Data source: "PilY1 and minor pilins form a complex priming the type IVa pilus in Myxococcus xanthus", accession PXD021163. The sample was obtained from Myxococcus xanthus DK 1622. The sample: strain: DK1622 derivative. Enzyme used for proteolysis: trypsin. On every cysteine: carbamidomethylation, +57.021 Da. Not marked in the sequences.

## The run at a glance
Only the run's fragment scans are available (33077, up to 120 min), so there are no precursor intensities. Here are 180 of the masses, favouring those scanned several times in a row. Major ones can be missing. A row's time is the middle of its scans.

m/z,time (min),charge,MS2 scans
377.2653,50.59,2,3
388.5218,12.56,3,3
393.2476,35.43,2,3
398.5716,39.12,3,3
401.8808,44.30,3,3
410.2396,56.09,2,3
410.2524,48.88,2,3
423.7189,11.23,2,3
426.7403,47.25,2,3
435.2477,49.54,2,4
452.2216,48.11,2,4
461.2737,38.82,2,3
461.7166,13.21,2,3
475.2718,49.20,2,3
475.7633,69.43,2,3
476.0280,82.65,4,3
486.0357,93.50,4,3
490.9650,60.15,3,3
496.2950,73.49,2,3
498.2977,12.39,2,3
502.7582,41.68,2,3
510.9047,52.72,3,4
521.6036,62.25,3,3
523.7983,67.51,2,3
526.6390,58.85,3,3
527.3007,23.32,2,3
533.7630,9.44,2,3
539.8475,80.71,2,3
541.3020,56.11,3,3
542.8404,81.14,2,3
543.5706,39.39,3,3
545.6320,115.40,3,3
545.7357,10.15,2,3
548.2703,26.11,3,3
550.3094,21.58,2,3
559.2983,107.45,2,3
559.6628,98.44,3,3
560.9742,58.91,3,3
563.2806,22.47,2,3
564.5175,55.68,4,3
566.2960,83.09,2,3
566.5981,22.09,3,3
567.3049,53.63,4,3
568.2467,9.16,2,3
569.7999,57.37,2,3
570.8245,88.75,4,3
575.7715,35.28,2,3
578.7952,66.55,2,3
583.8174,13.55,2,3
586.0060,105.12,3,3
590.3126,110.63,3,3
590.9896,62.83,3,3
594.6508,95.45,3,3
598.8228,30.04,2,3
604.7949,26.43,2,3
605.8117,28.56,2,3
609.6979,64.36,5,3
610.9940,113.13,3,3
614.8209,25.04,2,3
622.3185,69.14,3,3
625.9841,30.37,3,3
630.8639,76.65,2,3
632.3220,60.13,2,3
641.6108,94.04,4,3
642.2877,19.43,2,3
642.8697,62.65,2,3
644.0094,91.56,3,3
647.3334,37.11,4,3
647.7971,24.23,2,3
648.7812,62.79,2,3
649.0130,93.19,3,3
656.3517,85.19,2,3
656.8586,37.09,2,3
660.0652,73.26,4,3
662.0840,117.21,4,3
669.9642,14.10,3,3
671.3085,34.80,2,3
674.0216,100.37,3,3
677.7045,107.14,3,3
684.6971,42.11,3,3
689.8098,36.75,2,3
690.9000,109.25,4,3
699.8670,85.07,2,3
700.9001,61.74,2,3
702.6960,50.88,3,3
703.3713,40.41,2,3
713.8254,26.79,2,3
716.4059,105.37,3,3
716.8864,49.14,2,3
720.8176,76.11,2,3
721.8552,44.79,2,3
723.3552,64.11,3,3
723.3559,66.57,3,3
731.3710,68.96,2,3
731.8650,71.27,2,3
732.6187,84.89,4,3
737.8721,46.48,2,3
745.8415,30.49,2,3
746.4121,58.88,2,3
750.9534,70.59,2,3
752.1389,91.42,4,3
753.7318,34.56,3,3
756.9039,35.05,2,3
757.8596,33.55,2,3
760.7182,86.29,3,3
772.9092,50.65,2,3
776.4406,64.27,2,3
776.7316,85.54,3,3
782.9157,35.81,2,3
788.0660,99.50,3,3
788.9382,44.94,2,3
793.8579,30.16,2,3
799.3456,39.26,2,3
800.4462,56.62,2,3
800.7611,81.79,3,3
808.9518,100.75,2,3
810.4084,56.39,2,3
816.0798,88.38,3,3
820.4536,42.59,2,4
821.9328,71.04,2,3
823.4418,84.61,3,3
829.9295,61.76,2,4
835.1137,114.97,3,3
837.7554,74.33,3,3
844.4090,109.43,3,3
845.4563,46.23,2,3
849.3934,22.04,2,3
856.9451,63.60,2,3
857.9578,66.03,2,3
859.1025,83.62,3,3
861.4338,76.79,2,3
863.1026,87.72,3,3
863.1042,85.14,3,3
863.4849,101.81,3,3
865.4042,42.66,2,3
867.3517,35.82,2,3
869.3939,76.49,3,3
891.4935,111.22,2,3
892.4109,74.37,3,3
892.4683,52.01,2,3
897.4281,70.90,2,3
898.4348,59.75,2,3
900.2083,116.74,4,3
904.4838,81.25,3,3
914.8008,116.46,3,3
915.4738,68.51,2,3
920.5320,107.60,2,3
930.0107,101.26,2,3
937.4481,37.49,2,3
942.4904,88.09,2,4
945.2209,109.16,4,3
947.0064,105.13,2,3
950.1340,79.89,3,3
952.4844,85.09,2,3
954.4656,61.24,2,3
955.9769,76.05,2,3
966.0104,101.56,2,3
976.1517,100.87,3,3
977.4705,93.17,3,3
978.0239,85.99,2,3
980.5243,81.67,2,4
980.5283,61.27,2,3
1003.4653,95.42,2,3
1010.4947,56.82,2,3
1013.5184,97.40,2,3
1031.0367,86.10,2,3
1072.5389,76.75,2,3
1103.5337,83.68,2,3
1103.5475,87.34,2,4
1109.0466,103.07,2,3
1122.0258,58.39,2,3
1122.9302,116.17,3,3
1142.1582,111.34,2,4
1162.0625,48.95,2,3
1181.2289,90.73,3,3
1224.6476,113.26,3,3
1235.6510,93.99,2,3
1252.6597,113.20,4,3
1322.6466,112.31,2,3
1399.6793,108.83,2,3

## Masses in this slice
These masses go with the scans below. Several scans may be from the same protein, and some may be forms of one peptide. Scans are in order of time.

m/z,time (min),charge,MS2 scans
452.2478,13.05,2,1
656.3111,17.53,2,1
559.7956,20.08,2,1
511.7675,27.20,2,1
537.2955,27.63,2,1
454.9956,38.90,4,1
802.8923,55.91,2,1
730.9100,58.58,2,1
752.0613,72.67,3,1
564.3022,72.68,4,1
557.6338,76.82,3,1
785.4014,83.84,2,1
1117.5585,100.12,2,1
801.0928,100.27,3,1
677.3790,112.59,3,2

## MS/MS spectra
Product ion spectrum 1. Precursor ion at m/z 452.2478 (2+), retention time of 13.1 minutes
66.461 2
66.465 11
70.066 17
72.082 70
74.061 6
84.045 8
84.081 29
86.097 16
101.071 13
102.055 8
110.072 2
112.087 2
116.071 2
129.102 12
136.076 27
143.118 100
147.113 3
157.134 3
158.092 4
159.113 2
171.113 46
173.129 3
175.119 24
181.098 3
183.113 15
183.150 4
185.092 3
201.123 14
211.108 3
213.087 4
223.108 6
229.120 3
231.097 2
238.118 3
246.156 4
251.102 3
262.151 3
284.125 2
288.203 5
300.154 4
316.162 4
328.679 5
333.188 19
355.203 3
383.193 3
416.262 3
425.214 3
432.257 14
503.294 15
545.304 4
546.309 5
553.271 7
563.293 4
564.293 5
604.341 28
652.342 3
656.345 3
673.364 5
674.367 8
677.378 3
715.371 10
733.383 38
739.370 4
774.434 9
Ions assigned: 175.119 y1 +R; 246.156 y2 +A; 333.188 y3 +S; 432.257 y4 +V; 503.294 y5 +A; 604.341 y6 +T; 733.383 y7 +E; 171.113 b2 +AV; 300.154 b3 +E; 158.092 y1-NH3; 316.162 y3-NH3; 715.371 y7-H2O; 383.193 b4-H2O; 143.118 a2; 201.123 VE-CO internal; 211.108 VE-H2O internal; 213.087 ET-H2O internal; 229.120 VE internal; 231.097 ET internal; 72.082 Imm-V; 74.061 Imm-T; 84.045 Imm-E-H2O; 102.055 Imm-E; 112.087 Imm-R-NH3
Peptide: AVETAVSAR
Chance of being right: 99%

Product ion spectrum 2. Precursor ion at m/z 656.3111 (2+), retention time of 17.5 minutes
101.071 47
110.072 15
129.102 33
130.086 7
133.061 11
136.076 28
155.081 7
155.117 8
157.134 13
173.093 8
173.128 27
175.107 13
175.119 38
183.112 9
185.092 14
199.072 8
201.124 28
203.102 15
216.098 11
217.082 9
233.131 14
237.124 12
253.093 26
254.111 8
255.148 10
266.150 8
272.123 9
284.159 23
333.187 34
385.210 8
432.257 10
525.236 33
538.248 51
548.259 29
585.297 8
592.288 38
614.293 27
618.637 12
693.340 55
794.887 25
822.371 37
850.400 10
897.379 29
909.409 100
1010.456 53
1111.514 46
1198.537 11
Ions assigned: 175.119 y1 +R; 333.187 y3 +GT; 432.257 y4 +V; 592.288 y5 +C; 693.340 y6 +T; 822.371 y7 +E; 909.409 y8 +S; 1010.456 y9 +T; 1111.514 y10 +T; 1198.537 y11 +S; 201.124 b2 +LS; 183.112 b2-H2O; 284.159 b3-H2O; 385.210 b4-H2O; 173.128 a2; 175.107 TT-CO internal; 185.092 TT-H2O internal; 199.072 SE-H2O internal; 203.102 TT internal; 217.082 SE internal
Peptide: LSTTSETCVGTR
Chance of being right: 99%

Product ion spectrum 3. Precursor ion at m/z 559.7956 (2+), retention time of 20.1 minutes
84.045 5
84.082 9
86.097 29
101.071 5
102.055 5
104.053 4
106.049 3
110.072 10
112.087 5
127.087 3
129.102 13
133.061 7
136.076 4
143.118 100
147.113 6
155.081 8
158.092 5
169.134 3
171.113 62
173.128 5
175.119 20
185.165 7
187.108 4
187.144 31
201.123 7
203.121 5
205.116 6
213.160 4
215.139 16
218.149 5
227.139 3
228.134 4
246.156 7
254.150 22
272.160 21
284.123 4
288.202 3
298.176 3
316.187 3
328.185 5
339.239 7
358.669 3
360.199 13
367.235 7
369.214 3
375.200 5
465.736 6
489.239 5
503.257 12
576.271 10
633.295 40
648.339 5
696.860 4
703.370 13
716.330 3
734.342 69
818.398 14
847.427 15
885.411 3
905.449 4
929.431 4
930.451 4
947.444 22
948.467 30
Ions assigned: 175.119 y1 +R; 360.199 y4 +GAG; 489.239 y5 +E; 576.271 y6 +S; 633.295 y7 +G; 734.342 y8 +T; 847.427 y9 +L; 948.467 y10 +T; 171.113 b2 +AV; 272.160 b3 +T; 158.092 y1-NH3; 716.330 y8-H2O; 358.669 y8-H2O++; 465.736 y10-H2O++; 254.150 b3-H2O; 367.235 b4-H2O; 143.118 a2; 173.128 VT-CO internal; 187.144 TL-CO internal; 201.123 VT internal; 215.139 TL internal; 298.176 TLT-H2O internal; 316.187 TLT internal; 84.045 Imm-E-H2O; 86.097 Imm-L/I; 102.055 Imm-E; 112.087 Imm-R-NH3
Peptide: AVTLTGSEGAGR
Chance of being right: 99%
Likely also present: AVEDSIQEAR, 2+, precursor 559.28. Ions: 246.156 y2; 375.200 y3; 503.257 y4; 703.370 y6; 818.398 y7; 947.444 y8

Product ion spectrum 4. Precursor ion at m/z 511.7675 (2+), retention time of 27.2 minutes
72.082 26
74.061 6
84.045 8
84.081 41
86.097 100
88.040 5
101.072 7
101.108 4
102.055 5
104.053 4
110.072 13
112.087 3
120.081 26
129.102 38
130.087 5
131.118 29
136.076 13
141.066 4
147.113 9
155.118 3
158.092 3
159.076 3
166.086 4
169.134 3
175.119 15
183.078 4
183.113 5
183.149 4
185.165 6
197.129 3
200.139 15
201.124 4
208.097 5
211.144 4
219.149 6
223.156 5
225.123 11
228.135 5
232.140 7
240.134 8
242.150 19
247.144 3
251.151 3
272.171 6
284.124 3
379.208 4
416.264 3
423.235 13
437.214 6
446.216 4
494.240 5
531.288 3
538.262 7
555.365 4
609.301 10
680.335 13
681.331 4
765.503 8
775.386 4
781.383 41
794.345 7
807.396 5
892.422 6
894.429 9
Ions assigned: 175.119 y1 +R; 423.235 y3 +TF; 538.262 y4 +D; 609.301 y5 +A; 680.335 y6 +A; 781.383 y7 +T; 242.150 b2 +LQ; 158.092 y1-NH3; 892.422 y8-NH3; 446.216 y8-H2O++; 225.123 b2-NH3; 74.061 Imm-T; 84.045 Imm-Q-NH3; 86.097 Imm-L/I; 88.040 Imm-D; 101.072 Imm-Q; 112.087 Imm-R-NH3; 120.081 Imm-F
Peptide: LQTAADTFR
Chance of being right: 99%

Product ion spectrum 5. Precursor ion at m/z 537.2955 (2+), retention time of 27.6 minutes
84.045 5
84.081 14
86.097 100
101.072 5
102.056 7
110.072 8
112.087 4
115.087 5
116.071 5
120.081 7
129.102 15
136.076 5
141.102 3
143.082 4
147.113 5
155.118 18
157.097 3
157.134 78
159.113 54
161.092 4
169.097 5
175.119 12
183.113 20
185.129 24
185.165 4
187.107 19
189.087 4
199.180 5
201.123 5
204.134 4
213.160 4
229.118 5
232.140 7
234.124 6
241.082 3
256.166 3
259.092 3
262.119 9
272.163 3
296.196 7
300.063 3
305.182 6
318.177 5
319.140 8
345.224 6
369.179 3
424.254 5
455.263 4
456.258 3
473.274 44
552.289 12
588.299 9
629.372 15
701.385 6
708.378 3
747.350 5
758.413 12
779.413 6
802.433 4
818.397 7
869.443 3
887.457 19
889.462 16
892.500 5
Ions assigned: 147.113 y1 +K; 204.134 y2 +G; 305.182 y3 +T; 473.274 y5 +PA; 588.299 y6 +D; 701.385 y7 +I; 802.433 y8 +T; 889.462 y9 +S; 185.129 b2 +AI; 272.163 b3 +S; 129.102 y1-H2O; 187.107 y2-NH3; 455.263 y5-H2O; 157.134 a2; 141.102 PA-CO internal; 161.092 ST-CO internal; 169.097 PA internal; 183.113 IS-H2O internal; 189.087 ST internal; 201.123 IS internal; 229.118 ID internal; 84.081 Imm-K-NH3; 86.097 Imm-L/I
Peptide: AISTIDPATGK
Chance of being right: 99%

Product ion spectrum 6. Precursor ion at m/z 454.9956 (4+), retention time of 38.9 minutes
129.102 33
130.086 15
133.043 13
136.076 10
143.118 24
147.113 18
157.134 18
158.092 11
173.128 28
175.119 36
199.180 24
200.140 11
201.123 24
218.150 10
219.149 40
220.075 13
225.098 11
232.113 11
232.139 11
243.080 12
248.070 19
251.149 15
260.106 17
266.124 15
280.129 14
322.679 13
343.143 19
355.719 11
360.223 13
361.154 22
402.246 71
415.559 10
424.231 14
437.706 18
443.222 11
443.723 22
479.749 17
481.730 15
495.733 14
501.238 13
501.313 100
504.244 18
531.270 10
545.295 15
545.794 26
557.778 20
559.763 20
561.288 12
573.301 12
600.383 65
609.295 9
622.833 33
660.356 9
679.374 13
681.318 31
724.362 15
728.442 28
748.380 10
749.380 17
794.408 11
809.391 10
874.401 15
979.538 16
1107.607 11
Ions assigned: 175.119 y1 +R; 232.139 y2 +G; 402.246 y4 +GL; 501.313 y5 +V; 600.383 y6 +V; 728.442 y7 +Q; 979.538 y10 +GGH; 1107.607 y11 +Q; 622.833 y12++ +H; 415.559 y12+++; 679.374 y13++ +L; 260.106 b2 +VC; 573.301 b5 +SLL; 609.295 b11++; 158.092 y1-NH3; 545.794 y11-NH3++; 232.113 a2; 343.143 CSL-H2O internal; 361.154 CSL internal; 133.043 Imm-C(cam)
Peptide: VCSLLHQGGHQVVGLGR
Chance of being right: 99%

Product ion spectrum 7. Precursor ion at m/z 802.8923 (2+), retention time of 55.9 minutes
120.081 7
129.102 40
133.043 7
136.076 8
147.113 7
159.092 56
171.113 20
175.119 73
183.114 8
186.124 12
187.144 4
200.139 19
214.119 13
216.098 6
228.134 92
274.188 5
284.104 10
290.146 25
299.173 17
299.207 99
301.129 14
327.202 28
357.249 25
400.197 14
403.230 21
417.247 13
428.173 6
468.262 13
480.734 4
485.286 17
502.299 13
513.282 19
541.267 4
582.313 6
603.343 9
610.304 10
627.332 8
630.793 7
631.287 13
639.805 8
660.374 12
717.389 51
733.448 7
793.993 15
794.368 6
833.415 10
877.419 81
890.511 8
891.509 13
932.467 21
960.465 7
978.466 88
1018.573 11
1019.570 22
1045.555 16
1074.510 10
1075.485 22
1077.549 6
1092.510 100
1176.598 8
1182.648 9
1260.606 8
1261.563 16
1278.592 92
Ions assigned: 175.119 y1 +R; 290.146 y2 +D; 403.230 y3 +I; 502.299 y4 +V; 603.343 y5 +T; 660.374 y6 +G; 717.389 y7 +G; 877.419 y8 +C; 978.466 y9 +T; 1092.510 y10 +N; 1278.592 y11 +W; 639.805 y11++; 171.113 b2 +LG; 228.134 b3 +G; 327.202 b4 +V; 513.282 b5 +W; 960.465 y9-H2O; 480.734 y9-H2O++; 1075.485 y10-NH3; 1261.563 y11-NH3; 630.793 y11-H2O++; 631.287 y11-NH3++; 610.304 b6-NH3; 200.139 a3; 299.207 a4; 485.286 a5; 214.119 GGV internal; 216.098 NT internal; 301.129 WN internal; 400.197 VWN internal; 133.043 Imm-C(cam); 159.092 Imm-W
Peptide: LGGVWNTCGGTVIDR
Chance of being right: 90%

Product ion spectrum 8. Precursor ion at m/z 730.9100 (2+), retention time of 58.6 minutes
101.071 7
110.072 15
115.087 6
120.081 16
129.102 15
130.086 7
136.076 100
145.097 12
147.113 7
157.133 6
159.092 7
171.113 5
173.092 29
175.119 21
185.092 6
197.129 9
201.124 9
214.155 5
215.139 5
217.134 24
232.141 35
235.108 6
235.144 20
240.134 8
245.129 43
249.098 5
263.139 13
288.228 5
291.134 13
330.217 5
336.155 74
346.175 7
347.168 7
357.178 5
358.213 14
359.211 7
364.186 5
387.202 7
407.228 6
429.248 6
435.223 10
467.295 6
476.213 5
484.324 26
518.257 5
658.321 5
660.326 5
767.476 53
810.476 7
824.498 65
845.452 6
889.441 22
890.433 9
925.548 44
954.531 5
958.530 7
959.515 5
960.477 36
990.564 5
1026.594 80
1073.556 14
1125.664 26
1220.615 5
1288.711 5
Ions assigned: 175.119 y1 +R; 484.324 y4 +PVL; 767.476 y7 +PSV; 824.498 y8 +G; 925.548 y9 +T; 1026.594 y10 +T; 1125.664 y11 +V; 173.092 b2 +TA; 336.155 b3 +Y; 435.223 b4 +V; 467.295 y4-NH3; 518.257 b5-H2O; 145.097 a2; 407.228 a4; 185.092 PS internal; 197.129 VP internal; 201.124 VT internal; 235.108 AY internal; 235.144 YV-CO internal; 263.139 YV internal; 346.175 YVT-H2O internal; 357.178 TTGP internal; 364.186 YVT internal; 136.076 Imm-Y
Peptide: TAYVTTGPSVPVLR
Chance of being right: 99%
Likely also present: AAPFIAGTAALEDGR, 2+, precursor 730.38. Ions: 232.141 y2; 240.134 b3; 347.168 y3; 387.202 b4; 476.213 y4; 889.441 y9; 960.477 y10; 1073.556 y11

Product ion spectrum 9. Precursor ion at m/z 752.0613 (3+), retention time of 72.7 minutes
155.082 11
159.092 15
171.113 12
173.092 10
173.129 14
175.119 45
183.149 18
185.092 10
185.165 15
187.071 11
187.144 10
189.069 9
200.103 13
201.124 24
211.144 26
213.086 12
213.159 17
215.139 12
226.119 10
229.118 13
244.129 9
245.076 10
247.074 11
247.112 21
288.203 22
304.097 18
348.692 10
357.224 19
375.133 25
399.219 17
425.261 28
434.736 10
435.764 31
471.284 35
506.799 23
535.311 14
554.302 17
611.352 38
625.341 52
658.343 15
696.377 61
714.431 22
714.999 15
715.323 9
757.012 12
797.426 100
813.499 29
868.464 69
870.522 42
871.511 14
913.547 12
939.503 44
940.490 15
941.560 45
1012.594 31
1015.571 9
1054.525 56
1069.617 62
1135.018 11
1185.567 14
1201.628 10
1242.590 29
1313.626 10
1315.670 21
Ions assigned: 175.119 y1 +R; 288.203 y2 +I; 425.261 y3 +H; 554.302 y4 +E; 625.341 y5 +A; 696.377 y6 +A; 348.692 y6++; 797.426 y7 +T; 399.219 y7++; 868.464 y8 +A; 434.736 y8++; 939.503 y9 +A; 1054.525 y10 +D; 1185.567 y11 +M; 1242.590 y12 +G; 1313.626 y13 +A; 201.124 b2 +SL; 357.224 b3 +R; 714.431 b6 +PLF; 813.499 b7 +V; 870.522 b8 +G; 435.764 b8++; 941.560 b9 +A; 471.284 b9++; 1012.594 b10 +A; 506.799 b10++; 1069.617 b11 +G; 535.311 b11++; 658.343 b13++ +MD; 173.129 a2; 155.082 AT-H2O internal; 173.092 AT internal; 183.149 PL-CO internal; 187.071 DA internal; 189.069 GM internal; 200.103 GAA internal; 211.144 PL internal; 226.119 AAT-H2O internal; 244.129 AAT internal; 247.074 MD internal; 304.097 GMD internal; 375.133 AGMD internal
Peptide: SLRPLFVGAAGMDAATAAEHIR
Chance of being right: 99%

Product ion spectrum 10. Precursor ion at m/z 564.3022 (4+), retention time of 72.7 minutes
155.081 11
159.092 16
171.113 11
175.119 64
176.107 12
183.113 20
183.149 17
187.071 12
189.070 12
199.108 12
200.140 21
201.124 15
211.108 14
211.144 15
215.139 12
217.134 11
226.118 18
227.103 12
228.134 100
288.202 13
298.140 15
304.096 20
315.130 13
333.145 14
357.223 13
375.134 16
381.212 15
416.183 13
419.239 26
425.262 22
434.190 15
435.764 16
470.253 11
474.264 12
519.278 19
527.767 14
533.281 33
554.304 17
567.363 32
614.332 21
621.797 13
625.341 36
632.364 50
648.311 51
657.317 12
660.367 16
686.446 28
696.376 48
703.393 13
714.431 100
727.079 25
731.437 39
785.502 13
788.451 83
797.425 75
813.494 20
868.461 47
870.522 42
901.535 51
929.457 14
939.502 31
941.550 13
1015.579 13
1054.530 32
Same neutral mass as scan 9, in a different charge state and at about the same time. Shared peaks include scan 9's y3, y4, y5, y6, y7, y8, y9 and y10.
Ions assigned: 175.119 y1 +R; 288.202 y2 +I; 425.262 y3 +H; 554.304 y4 +E; 625.341 y5 +A; 696.376 y6 +A; 797.425 y7 +T; 868.461 y8 +A; 939.502 y9 +A; 470.253 y9++; 1054.530 y10 +D; 527.767 y10++; 621.797 y12++ +GM; 657.317 y13++ +A; 201.124 b2 +SL; 357.223 b3 +R; 567.363 b5 +PL; 714.431 b6 +F; 813.494 b7 +V; 870.522 b8 +G; 435.764 b8++; 941.550 b9 +A; 648.311 y13-H2O++; 183.113 b2-H2O; 785.502 a7; 183.149 PL-CO internal; 187.071 DA internal; 189.070 GM internal; 211.144 PL internal; 228.134 VGA internal; 304.096 GMD internal; 375.134 AGMD internal
Peptide: SLRPLFVGAAGMDAATAAEHIR
Chance of being right: 99%

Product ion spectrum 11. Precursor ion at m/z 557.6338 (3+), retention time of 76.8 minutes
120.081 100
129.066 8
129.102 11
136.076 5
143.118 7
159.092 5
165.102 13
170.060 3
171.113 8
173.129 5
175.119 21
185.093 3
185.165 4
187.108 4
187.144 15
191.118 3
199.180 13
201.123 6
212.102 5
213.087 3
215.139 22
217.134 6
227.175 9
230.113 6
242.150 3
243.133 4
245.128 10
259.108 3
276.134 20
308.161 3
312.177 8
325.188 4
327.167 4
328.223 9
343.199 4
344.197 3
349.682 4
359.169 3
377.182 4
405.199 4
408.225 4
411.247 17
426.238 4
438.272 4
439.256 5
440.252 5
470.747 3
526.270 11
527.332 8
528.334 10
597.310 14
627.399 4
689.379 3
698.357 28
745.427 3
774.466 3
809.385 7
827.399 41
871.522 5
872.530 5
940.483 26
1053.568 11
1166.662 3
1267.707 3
Ions assigned: 175.119 y1 +R; 312.177 y2 +H; 411.247 y3 +V; 526.270 y4 +D; 597.310 y5 +A; 698.357 y6 +T; 349.682 y6++; 827.399 y7 +E; 940.483 y8 +I; 470.747 y8++; 1053.568 y9 +L; 1166.662 y10 +L; 1267.707 y11 +T; 129.066 b2 +GA; 276.134 b3 +F; 809.385 y7-H2O; 405.199 y7-H2O++; 689.379 y12-H2O++; 187.144 TL-CO internal; 199.180 LL-CO internal; 212.102 QT-H2O internal; 215.139 TL internal; 227.175 LL internal; 230.113 QT internal; 243.133 IE internal; 325.188 QTL-H2O internal; 328.223 TLL internal; 343.199 QTL internal; 359.169 FQT-H2O internal; 377.182 FQT internal; 120.081 Imm-F
Peptide: GAFQTLLIETADVHR
Chance of being right: 99%

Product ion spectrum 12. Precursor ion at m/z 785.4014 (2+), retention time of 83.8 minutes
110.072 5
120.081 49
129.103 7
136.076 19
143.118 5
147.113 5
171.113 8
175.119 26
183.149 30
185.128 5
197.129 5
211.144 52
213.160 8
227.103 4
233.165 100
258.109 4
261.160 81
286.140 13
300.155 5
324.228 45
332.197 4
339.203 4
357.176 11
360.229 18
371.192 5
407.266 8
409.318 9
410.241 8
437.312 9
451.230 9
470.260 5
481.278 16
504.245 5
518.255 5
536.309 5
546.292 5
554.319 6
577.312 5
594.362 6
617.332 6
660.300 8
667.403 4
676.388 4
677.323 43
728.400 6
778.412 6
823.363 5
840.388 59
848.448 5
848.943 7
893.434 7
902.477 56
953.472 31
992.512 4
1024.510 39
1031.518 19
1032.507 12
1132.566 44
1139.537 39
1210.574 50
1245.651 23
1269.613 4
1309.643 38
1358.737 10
Ions assigned: 175.119 y1 +R; 451.230 y3 +FE; 677.323 y5 +PE; 840.388 y6 +Y; 953.472 y7 +I; 1024.510 y8 +A; 1139.537 y9 +D; 1210.574 y10 +A; 1309.643 y11 +V; 261.160 b2 +FI; 360.229 b3 +V; 546.292 b5 +AD; 617.332 b6 +A; 660.300 y5-NH3; 823.363 y6-NH3; 504.245 y8-NH3++; 233.165 a2; 143.118 VA-CO internal; 171.113 VA internal; 185.128 AI internal; 213.160 IV internal; 227.103 PE internal; 258.109 ADA internal; 286.140 VAD internal; 300.155 DAI internal; 357.176 VADA internal; 371.192 ADAI internal; 120.081 Imm-F; 136.076 Imm-Y
Peptide: FIVADAIYPEFER
Chance of being right: 99%

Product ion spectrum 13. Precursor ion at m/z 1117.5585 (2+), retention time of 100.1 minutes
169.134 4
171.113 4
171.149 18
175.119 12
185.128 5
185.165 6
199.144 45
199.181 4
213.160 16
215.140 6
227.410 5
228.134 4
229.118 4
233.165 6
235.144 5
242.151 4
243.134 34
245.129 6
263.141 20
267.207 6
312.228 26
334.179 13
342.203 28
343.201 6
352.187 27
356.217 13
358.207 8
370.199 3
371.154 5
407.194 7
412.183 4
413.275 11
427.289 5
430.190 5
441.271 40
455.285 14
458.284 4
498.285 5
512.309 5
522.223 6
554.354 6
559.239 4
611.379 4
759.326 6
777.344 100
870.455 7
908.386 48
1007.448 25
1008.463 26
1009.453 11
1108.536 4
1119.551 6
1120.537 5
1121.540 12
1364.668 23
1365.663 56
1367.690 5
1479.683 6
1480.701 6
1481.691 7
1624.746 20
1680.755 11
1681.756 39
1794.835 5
Ions assigned: 407.194 y3 +MEK; 522.223 y4 +D; 777.344 y7 +PSA; 908.386 y8 +M; 1007.448 y9 +V; 1120.537 y10 +I; 1364.668 y12 +PF; 1479.683 y13 +D; 1680.755 y16 +GGS; 199.144 b2 +VV; 312.228 b3 +L; 441.271 b4 +E; 554.354 b5 +L; 611.379 b6 +G; 870.455 b9 +GSD; 171.149 a2; 413.275 a4; 171.113 LG internal; 185.165 VL-CO internal; 213.160 VL internal; 215.140 LE-CO internal; 228.134 LGG internal; 243.134 LE internal; 245.129 PF internal; 342.203 VLE internal; 356.217 LEL internal; 371.154 PSAD internal; 455.285 VLEL internal
Peptide: VVLELGGSDPFIVMPSADMEK
Chance of being right: 99%

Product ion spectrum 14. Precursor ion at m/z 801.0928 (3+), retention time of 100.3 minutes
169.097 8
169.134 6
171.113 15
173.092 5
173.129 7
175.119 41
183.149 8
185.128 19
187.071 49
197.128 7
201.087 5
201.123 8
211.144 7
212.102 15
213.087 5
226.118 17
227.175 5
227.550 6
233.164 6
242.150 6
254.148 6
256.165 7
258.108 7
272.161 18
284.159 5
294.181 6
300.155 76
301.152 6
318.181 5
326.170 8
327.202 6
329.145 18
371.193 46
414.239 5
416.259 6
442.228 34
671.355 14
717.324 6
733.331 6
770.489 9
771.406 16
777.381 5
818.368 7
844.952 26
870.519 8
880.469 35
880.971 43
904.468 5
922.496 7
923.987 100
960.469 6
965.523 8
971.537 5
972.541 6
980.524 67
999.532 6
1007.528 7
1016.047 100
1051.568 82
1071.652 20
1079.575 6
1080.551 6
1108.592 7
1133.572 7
Ions assigned: 175.119 y1 +R; 870.519 y8; 999.532 y9 +E; 671.355 y12++ +GER; 771.406 y14++ +TV; 844.952 y15++ +F; 880.469 y16++ +A; 923.987 y17++ +S; 980.524 y18++ +L; 1016.047 y19++ +A; 1051.568 y20++ +A; 187.071 b2 +DA; 300.155 b3 +L; 371.193 b4 +A; 442.228 b5 +A; 971.537 y18-H2O++; 1007.528 y19-NH3++; 272.161 a3; 173.129 LS-CO internal; 185.128 AL internal; 201.123 LS internal; 256.165 ALA internal; 327.202 ALAA internal; 880.971 y16++ M+1
Peptide: DALAALSAFTVGEREPELAAITR
Chance of being right: 99%

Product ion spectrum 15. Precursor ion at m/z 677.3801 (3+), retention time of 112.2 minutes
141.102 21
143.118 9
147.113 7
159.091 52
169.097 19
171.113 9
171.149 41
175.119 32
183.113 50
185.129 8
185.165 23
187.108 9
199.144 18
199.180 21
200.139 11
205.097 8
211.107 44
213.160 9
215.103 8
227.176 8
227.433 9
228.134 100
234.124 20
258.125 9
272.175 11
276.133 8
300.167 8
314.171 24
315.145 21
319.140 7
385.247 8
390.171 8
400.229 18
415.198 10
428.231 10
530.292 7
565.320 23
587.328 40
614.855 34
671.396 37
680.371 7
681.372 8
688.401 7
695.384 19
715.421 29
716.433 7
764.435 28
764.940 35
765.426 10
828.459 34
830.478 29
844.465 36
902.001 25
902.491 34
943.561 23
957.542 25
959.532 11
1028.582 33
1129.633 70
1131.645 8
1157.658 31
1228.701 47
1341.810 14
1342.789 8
Ions assigned: 175.119 y1 +R; 587.328 y5; 715.421 y6 +K; 844.465 y7 +E; 957.542 y8 +L; 1028.582 y9 +A; 1129.633 y10 +T; 565.320 y10++; 1228.701 y11 +V; 614.855 y11++; 671.396 y12++ +L; 764.435 y13++ +W; 828.459 y15++ +GA; 902.001 y16++ +F; 228.134 b2 +LN; 211.107 b2-NH3; 415.198 b4-NH3; 200.139 a2; 185.129 AL internal; 185.165 LV-CO internal; 205.097 FG internal; 213.160 LV internal; 258.125 AW internal; 276.133 FGA internal; 314.171 ALE internal; 315.145 GAW internal; 319.140 NFG internal; 385.247 LVTA internal; 428.231 GAWL internal; 159.091 Imm-W; 764.940 y13++ M+1
Peptide: LNFGAWLVTALEKGQQVR
Chance of being right: 99%

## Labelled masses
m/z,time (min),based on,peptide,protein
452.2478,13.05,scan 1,AVETAVSAR,Aldehyde dehydrogenase family protein (Q1DEP8)
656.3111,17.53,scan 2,LSTTSETCVGTR,ATP-dependent helicase (Q1CXN9)
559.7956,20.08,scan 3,AVTLTGSEGAGR,Aldehyde dehydrogenase family protein (Q1DEP8)
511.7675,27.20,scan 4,LQTAADTFR,Aldehyde dehydrogenase family protein (Q1DEP8)
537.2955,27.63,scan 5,AISTIDPATGK,Aldehyde dehydrogenase family protein (Q1DEP8)
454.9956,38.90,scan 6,VCSLLHQGGHQVVGLGR,dTDP-4-dehydrorhamnose reductase (Q1D3J3)
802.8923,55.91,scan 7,LGGVWNTCGGTVIDR,dTDP-4-dehydrorhamnose reductase (Q1D3J3)
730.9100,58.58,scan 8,TAYVTTGPSVPVLR,Endonuclease V (Q1CWR1)
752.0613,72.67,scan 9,SLRPLFVGAAGMDAATAAEHIR,Endonuclease V (Q1CWR1)
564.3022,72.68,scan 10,SLRPLFVGAAGMDAATAAEHIR,Endonuclease V (Q1CWR1)
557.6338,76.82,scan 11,GAFQTLLIETADVHR,Aldehyde dehydrogenase family protein (Q1DEP8)
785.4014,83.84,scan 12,FIVADAIYPEFER,Aldehyde dehydrogenase family protein (Q1DEP8)
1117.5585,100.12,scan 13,VVLELGGSDPFIVMPSADMEK,Aldehyde dehydrogenase family protein (Q1DEP8)
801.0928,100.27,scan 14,DALAALSAFTVGEREPELAAITR,ATP-dependent helicase (Q1CXN9)
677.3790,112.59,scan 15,LNFGAWLVTALEKGQQVR,dTDP-4-dehydrorhamnose reductase (Q1D3J3)

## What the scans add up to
- Scans 1, 3, 4, 5, 11, 12 and 13: 7 peptides of Aldehyde dehydrogenase family protein (MXAN_0607, Q1DEP8). These scans cover residues 2-12, 29-37, 178-192, 201-212, 225-254 and 268-280 of its 471 residues.
- Scans 2 and 14: 2 peptides of ATP-dependent helicase (MXAN_6717, Q1CXN9). These scans cover residues 170-181 and 329-351 of its 662 residues.
- Scans 6, 7 and 15: 3 peptides of dTDP-4-dehydrorhamnose reductase (MXAN_4612, Q1D3J3). These scans cover residues 16-32, 171-188 and 215-229 of its 300 residues.
- Scans 8, 9 and 10: 2 peptides of Endonuclease V (MXAN_7049, Q1CWR1). These scans cover residues 105-118 and 121-142 of its 164 residues.